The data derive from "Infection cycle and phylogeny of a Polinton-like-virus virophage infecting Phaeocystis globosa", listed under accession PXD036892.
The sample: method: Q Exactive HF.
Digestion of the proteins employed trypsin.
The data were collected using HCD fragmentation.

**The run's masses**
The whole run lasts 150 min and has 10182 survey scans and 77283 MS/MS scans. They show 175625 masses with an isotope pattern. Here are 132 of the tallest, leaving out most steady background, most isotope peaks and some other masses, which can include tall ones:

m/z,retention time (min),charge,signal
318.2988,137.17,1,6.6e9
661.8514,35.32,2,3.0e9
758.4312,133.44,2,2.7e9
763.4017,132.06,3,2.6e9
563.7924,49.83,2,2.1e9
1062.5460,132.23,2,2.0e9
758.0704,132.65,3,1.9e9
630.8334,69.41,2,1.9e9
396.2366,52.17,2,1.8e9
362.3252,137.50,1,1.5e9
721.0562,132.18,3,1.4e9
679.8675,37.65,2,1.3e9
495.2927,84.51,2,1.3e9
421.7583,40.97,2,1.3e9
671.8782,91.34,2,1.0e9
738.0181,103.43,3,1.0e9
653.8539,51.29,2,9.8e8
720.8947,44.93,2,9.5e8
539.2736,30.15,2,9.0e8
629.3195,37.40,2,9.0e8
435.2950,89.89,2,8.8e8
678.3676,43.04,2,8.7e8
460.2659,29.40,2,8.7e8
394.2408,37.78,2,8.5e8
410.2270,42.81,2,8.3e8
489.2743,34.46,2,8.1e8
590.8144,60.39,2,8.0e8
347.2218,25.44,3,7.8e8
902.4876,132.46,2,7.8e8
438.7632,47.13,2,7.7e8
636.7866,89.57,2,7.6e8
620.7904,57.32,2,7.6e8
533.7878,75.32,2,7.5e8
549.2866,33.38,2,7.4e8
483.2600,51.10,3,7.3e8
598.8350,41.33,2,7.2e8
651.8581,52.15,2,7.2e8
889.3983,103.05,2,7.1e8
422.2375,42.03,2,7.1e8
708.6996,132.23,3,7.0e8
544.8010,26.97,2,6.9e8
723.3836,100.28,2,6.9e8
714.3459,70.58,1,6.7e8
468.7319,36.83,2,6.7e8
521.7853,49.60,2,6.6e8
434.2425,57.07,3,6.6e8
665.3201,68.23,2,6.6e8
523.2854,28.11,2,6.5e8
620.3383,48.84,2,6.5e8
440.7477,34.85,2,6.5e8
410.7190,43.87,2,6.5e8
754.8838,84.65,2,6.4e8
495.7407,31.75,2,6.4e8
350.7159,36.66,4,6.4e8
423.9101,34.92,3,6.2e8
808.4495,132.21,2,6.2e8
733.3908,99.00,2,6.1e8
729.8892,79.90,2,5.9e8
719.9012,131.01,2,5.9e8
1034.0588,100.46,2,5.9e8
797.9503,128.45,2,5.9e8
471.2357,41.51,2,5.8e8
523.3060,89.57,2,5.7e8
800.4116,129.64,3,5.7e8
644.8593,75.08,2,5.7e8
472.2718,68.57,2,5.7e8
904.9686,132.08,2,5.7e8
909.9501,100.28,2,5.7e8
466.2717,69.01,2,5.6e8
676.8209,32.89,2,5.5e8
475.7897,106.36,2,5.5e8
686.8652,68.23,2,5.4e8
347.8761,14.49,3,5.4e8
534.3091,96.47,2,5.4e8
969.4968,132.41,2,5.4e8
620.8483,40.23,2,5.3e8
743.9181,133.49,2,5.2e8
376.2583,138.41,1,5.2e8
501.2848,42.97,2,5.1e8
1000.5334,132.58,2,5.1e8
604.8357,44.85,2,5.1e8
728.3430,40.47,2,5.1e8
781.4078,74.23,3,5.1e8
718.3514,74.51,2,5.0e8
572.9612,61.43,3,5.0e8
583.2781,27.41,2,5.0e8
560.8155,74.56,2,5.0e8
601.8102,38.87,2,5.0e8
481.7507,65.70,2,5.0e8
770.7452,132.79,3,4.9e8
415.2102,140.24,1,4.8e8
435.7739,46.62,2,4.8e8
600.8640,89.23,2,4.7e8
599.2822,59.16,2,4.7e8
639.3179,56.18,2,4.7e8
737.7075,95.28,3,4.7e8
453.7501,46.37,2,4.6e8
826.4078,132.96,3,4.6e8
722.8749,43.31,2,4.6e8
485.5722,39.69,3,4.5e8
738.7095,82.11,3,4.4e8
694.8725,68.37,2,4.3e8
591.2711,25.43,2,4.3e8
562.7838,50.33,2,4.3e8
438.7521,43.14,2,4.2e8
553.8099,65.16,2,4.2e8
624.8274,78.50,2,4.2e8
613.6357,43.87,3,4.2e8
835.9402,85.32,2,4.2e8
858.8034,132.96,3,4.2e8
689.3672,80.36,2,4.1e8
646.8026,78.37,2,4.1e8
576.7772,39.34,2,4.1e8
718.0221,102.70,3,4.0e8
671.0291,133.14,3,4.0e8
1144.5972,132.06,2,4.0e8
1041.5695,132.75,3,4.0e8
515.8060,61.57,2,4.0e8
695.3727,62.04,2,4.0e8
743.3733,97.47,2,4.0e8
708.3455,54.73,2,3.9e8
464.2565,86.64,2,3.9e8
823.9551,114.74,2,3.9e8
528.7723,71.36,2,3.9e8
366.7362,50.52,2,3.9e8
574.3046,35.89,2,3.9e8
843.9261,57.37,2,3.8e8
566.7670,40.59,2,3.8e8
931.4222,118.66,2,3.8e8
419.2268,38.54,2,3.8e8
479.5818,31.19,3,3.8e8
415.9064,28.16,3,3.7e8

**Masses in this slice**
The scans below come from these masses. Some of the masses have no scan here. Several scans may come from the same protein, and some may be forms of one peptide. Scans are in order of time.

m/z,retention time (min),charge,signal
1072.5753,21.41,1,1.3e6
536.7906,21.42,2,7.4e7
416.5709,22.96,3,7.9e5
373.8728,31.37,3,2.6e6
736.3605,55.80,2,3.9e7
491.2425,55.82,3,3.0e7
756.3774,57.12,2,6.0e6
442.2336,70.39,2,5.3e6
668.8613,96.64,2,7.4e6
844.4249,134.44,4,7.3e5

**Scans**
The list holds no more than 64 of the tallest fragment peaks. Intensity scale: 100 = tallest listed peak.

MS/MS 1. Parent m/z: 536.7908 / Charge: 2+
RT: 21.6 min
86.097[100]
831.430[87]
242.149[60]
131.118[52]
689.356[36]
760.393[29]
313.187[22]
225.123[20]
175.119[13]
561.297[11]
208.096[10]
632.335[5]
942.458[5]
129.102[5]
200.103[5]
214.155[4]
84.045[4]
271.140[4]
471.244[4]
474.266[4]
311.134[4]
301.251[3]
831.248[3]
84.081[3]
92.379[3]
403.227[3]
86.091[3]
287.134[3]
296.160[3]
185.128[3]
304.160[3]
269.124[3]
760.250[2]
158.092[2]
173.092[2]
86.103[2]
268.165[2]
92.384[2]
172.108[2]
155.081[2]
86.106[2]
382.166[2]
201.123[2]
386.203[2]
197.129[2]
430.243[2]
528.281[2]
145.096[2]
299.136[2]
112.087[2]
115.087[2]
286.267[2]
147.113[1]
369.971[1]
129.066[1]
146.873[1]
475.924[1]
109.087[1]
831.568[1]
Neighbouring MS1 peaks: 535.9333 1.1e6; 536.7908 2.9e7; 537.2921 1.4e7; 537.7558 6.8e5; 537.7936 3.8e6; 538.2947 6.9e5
Candidate peptides:
1. LQAAGASAVER (very strong)
Peaks accounted for: 86.097 L/I immonium, 831.430 y9, 242.149 b2, 689.356 y7, 760.393 y8, 313.187 b3, 225.123 b2-NH3, 175.119 y1, 561.297 y5, 632.335 y6, 942.458 y10-NH3, 200.103 int(QA), 214.155 a2, 84.045 E-H2O immonium, 271.140 int(QAA), 471.244 y10-H2O(2+), 474.266 y4, 403.227 y3, 287.134 y2-NH3, 296.160 b3-NH3, 304.160 y2, 158.092 y1-NH3, 172.108 int(QA-CO), 386.203 y3-NH3, 528.281 prec-NH3(2+), 112.087 R-NH3 immonium, 129.066 int(AG)

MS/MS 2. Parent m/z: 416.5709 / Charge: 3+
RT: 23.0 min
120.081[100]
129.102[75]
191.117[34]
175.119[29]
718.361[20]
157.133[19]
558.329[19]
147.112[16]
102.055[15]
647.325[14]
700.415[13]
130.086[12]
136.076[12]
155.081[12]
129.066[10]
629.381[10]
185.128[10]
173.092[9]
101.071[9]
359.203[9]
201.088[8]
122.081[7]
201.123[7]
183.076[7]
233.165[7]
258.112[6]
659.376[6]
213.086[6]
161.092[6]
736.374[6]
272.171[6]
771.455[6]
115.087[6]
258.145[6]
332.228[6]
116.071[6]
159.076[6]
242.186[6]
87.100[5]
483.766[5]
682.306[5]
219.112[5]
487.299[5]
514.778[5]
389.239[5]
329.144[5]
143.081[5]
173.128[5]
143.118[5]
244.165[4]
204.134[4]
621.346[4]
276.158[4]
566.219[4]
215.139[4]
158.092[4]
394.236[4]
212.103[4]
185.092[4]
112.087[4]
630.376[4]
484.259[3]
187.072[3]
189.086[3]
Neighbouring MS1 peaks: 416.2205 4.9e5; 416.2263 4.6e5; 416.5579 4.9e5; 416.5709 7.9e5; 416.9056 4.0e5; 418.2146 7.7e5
Candidate peptides:
1. EAFLKTPEGKK (very strong)
Peaks accounted for: 120.081 F immonium, 129.102 y1-H2O, 558.329 y5, 147.112 y1, 102.055 a1, 130.086 y1-NH3, 173.092 a2, 201.088 b2, 183.076 b2-H2O, 659.376 y6, 332.228 y3, 394.236 y7(2+)

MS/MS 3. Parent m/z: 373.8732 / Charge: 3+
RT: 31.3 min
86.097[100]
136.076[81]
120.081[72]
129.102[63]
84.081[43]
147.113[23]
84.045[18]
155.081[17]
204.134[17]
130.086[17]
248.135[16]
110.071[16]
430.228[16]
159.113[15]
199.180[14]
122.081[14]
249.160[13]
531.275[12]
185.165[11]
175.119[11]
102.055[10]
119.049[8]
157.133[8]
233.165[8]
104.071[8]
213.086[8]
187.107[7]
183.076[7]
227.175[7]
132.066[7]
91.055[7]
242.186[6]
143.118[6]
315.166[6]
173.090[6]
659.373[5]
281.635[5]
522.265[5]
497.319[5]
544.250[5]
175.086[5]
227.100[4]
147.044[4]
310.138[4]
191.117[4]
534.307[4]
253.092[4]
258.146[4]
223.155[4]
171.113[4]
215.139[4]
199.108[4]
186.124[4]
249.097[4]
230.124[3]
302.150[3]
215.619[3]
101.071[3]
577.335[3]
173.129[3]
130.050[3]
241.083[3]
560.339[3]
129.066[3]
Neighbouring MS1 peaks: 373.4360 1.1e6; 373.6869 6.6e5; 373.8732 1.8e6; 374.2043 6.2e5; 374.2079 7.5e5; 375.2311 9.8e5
Relative to scan 2, this peptide measures about 128.09 Da lighter. Shared peaks include scan 2's y1. Moved by the same mass: that scan's y3 to 204.134 (y2 here), y5 to 430.228 (y4 here), y6 to 531.275 (y5 here).
Candidate peptides:
1. EAFLKTPEGK (very strong)
Peaks accounted for: 86.097 L/I immonium, 120.081 F immonium, 129.102 y1-H2O, 84.081 K-NH3 immonium, 147.113 y1, 84.045 E-H2O immonium, 204.134 y2, 130.086 y1-NH3, 430.228 y4, 531.275 y5, 102.055 a1, 187.107 y2-NH3, 183.076 b2-H2O, 315.166 y3-H2O, 173.090 a2, 659.373 y6, 186.124 y2-H2O, 215.619 y4(2+)

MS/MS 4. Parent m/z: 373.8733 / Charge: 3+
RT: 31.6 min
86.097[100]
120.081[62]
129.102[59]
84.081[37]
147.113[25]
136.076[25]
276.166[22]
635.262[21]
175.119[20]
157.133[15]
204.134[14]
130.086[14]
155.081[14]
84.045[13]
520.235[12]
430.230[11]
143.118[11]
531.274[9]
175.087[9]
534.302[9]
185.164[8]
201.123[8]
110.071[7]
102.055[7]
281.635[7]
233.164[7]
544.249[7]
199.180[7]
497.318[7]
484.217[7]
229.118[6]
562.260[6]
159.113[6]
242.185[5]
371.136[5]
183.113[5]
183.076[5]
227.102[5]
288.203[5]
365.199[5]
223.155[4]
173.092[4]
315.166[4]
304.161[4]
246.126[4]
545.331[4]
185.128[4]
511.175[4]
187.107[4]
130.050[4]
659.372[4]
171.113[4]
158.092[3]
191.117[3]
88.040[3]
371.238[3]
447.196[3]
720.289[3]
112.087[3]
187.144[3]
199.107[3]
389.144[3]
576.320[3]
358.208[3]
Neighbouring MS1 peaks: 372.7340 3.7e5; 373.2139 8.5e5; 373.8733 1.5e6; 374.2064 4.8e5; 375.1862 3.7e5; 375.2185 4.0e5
The same precursor as scan 3 and at about the same time. Shared peaks include that scan's y1, y2, y4, y5 and y6.
Candidate peptides:
1. EAFLKTPEGK (very strong)
Peaks accounted for: 86.097 L/I immonium, 120.081 F immonium, 129.102 y1-H2O, 84.081 K-NH3 immonium, 147.113 y1, 204.134 y2, 130.086 y1-NH3, 84.045 E-H2O immonium, 430.230 y4, 531.274 y5, 102.055 a1, 183.076 b2-H2O, 173.092 a2, 315.166 y3-H2O, 187.107 y2-NH3, 659.372 y6

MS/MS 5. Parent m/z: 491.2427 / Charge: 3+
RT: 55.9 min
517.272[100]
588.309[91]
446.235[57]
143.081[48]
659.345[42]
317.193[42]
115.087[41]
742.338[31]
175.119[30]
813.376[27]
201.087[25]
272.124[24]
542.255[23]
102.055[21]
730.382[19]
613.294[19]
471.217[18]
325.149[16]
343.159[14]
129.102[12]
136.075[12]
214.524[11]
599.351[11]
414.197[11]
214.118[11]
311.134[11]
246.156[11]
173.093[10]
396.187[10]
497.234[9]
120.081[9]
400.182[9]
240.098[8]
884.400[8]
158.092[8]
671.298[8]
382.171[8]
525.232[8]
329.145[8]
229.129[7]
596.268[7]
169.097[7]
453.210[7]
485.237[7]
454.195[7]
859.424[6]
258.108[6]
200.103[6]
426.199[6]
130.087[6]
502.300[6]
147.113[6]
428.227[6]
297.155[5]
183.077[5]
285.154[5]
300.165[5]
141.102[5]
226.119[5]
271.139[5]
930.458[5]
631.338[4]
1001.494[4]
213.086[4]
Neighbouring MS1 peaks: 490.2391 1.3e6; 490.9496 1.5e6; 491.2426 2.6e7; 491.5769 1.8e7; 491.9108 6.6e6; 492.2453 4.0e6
Candidate peptides:
1. EAAAAEQAAAEAAAAR (strong)
Peaks accounted for: 588.309 y6, 143.081 int(AA), 659.345 y7, 317.193 y3, 115.087 int(AA-CO), 742.338 b8, 175.119 y1, 813.376 b9, 201.087 b2, 272.124 b3, 102.055 a1, 730.382 y8, 325.149 b4-H2O, 343.159 b4, 414.197 b5, 214.118 int(AAA), 311.134 int(AEQ-H2O), 246.156 y2, 173.093 a2, 396.187 b5-H2O, 400.182 int(AAEQ), 240.098 int(EQ-H2O), 884.400 b10, 158.092 y1-NH3, 671.298 b7, 525.232 b6-H2O, 329.145 int(AEQ), 229.129 y2-NH3, 485.237 prec-H2O(3+), 258.108 int(EQ), 200.103 int(QA), 183.077 b2-H2O, 285.154 int(AAAA), 300.165 y3-NH3, 271.139 int(QAA)

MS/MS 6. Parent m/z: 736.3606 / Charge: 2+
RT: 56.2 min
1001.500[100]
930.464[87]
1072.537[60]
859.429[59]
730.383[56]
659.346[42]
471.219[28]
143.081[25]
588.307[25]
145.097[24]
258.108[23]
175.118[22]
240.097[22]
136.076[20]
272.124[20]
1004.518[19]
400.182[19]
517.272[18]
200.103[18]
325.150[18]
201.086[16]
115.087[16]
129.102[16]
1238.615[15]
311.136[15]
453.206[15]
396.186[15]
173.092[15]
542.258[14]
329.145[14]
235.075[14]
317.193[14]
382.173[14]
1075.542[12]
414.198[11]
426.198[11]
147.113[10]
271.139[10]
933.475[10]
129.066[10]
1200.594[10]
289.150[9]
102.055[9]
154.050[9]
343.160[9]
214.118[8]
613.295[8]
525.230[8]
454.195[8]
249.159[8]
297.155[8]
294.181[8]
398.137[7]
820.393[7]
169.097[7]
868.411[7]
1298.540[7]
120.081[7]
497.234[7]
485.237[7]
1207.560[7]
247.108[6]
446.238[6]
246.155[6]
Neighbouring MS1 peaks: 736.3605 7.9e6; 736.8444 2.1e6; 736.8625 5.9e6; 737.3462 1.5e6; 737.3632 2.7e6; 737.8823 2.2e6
Same neutral mass as scan 5, at another charge and at about the same time. Shared peaks include that scan's b4, b5, y1, y2, y3, y6, y7 and y8.
Candidate peptides:
1. EAAAAEQAAAEAAAAR (strong)
2. EAAAAQEAAAEAAAAR (very weak)
Peaks accounted for, taking the likeliest candidate: 730.383 y8, 659.346 y7, 588.307 y6, 175.118 y1, 272.124 b3, 400.182 int(AAEQ), 325.150 b4-H2O, 201.086 b2, 311.136 int(AEQ-H2O), 396.186 b5-H2O, 173.092 a2, 329.145 int(AEQ), 317.193 y3, 414.198 b5, 271.139 int(QAA), 1200.594 y13, 102.055 a1, 343.160 b4, 214.118 int(AAA), 525.230 b6-H2O, 246.155 y2

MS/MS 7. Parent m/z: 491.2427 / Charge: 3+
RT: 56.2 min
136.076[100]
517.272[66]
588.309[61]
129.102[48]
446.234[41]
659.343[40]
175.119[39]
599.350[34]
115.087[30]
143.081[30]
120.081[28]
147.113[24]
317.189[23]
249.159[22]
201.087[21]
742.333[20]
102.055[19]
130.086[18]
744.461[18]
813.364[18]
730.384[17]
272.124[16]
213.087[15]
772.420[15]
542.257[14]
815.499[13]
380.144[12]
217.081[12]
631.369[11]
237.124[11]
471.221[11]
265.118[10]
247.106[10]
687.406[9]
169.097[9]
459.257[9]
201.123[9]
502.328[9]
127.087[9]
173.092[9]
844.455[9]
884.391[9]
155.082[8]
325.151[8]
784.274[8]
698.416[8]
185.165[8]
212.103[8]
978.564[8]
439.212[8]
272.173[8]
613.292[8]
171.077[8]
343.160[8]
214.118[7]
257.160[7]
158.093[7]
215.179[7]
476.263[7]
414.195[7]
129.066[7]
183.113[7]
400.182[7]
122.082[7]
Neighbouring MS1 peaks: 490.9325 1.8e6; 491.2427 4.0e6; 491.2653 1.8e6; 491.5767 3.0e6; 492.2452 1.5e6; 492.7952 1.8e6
The same precursor as scan 5 and at about the same time. Recurring here: scan 5's b5, b8, b9, y1, y3, y6, y7 and y8.
Candidate peptides:
1. EAAAAEQAAAEAAAAR (strong)
Peaks accounted for: 588.309 y6, 659.343 y7, 175.119 y1, 317.189 y3, 201.087 b2, 742.333 b8, 102.055 a1, 813.364 b9, 730.384 y8, 272.124 b3, 173.092 a2, 325.151 b4-H2O, 343.160 b4, 214.118 int(AAA), 158.093 y1-NH3, 414.195 b5, 400.182 int(AAEQ)

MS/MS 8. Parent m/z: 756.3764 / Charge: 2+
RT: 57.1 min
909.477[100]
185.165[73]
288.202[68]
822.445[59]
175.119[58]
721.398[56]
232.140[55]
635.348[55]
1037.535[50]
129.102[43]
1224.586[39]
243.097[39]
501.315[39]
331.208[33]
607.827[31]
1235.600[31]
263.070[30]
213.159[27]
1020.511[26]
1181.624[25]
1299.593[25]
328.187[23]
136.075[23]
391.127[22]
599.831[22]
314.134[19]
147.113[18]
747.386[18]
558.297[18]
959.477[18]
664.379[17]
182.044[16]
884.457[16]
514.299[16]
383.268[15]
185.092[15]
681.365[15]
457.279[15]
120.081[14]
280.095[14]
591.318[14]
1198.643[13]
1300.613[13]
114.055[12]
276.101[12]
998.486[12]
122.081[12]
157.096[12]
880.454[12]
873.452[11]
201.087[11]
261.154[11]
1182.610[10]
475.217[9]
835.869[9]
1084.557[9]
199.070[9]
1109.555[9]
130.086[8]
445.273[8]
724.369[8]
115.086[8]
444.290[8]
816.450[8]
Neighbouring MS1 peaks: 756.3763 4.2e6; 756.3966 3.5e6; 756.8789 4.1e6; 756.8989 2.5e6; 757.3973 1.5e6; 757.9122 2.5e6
Candidate peptides:
1. LVDM[Oxidation]QSTGYGLVGR (very strong)
Peaks accounted for: 909.477 y9, 185.165 a2, 822.445 y8, 175.119 y1, 721.398 y7, 232.140 y2, 1037.535 y10, 129.102 int(VG-CO), 501.315 y5, 331.208 y3, 1235.600 y12-CH4SO, 263.070 int(DM[Oxidation]), 213.159 b2, 1020.511 y10-NH3, 1299.593 y12, 328.187 b3, 136.075 Y immonium, 391.127 int(DM[Oxidation]Q), 664.379 y6, 276.101 int(M[Oxidation]Q), 157.096 int(VG), 475.217 b4, 444.290 y4

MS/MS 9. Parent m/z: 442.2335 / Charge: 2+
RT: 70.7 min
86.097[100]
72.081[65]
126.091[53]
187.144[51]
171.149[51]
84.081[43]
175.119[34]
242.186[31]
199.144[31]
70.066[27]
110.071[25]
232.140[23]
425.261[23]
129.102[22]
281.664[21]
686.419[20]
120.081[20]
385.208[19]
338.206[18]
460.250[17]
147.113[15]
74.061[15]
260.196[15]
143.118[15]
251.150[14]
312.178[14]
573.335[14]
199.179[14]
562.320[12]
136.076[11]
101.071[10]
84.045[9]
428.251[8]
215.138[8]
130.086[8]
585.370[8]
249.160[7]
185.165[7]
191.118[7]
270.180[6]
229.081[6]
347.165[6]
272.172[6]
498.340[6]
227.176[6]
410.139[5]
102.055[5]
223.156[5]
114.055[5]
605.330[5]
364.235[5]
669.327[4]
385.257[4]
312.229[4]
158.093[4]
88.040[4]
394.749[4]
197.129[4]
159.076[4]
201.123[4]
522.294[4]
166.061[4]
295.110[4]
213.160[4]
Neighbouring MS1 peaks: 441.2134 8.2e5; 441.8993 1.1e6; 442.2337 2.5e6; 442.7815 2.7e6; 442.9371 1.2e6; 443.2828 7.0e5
Candidate peptides:
1. TLM[Oxidation]FDLK (very strong)
Peaks accounted for: 86.097 L/I immonium, 187.144 a2, 84.081 K-NH3 immonium, 242.186 y2-H2O, 129.102 y1-H2O, 120.081 F immonium, 147.113 y1, 74.061 a1, 260.196 y2, 215.138 b2, 130.086 y1-NH3, 410.139 int(M[Oxidation]FD), 605.330 y5-CH4SO, 669.327 y5, 88.040 D immonium, 197.129 b2-H2O, 522.294 y4

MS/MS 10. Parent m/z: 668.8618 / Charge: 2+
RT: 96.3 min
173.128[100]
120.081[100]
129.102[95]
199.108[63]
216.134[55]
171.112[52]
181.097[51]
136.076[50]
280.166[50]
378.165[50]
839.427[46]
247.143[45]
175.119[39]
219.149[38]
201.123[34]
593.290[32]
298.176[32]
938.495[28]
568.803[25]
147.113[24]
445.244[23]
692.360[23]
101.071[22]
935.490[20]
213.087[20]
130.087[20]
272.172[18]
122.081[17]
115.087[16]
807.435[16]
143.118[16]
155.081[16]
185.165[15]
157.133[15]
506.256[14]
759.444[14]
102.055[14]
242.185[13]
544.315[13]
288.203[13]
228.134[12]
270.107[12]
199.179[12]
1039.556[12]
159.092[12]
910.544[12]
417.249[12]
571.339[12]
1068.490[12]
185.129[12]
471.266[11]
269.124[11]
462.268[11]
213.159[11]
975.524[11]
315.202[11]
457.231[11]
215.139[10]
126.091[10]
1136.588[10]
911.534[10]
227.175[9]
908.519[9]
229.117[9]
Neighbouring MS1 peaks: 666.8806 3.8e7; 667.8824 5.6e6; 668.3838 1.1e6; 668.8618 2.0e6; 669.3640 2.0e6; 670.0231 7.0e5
Candidate peptides: unknown

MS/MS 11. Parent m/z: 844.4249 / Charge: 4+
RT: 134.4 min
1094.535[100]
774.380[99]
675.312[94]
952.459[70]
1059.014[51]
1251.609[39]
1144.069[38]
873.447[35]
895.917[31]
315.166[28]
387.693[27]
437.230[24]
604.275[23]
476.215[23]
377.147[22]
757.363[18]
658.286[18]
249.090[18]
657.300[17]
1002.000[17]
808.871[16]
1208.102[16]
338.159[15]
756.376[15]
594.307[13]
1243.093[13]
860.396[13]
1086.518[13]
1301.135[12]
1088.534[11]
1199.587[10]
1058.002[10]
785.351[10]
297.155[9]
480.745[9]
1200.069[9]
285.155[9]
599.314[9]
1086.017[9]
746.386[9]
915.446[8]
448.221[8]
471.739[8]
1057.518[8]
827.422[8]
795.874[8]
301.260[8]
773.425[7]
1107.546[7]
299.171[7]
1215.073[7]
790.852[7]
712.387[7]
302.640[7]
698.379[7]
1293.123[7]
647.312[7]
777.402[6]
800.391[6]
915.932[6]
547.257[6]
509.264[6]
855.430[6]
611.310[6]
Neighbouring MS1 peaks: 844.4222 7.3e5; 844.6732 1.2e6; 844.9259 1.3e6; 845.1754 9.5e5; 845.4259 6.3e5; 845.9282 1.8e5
Candidate peptides: no reliable match

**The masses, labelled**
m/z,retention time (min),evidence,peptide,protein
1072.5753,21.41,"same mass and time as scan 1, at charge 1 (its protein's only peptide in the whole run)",LQAAGASAVER,Ubiquitin-like domain-containing protein (A0A7S0H5B8) (rests on one peptide)
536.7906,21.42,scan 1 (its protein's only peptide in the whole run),LQAAGASAVER,Ubiquitin-like domain-containing protein (A0A7S0H5B8) (rests on one peptide)
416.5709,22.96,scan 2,EAFLKTPEGKK,Uncharacterized protein (A0A7S0I2N9)
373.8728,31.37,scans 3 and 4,EAFLKTPEGK,Uncharacterized protein (A0A7S0I2N9)
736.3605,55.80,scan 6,EAAAAEQAAAEAAAAR,Uncharacterized protein (A0A7S0I2N9)
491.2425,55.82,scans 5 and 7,EAAAAEQAAAEAAAAR,Uncharacterized protein (A0A7S0I2N9)
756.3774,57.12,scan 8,LVDM[Oxidation]QSTGYGLVGR,DUF1995 domain-containing protein (A0A7S0HMG2)
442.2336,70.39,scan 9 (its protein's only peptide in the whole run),TLM[Oxidation]FDLK,peptidylprolyl isomerase (A0A7S0ERI4) (rests on one peptide)
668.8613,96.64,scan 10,unassigned,-
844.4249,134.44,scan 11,unassigned,-

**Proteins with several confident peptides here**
- Scans 2, 3, 4, 5, 6 and 7: 3 peptides of Uncharacterized protein (PANT1444_LOCUS19813, A0A7S0I2N9, Phaeocystis antarctica). These scans cover residues 58-84 of its 125 residues.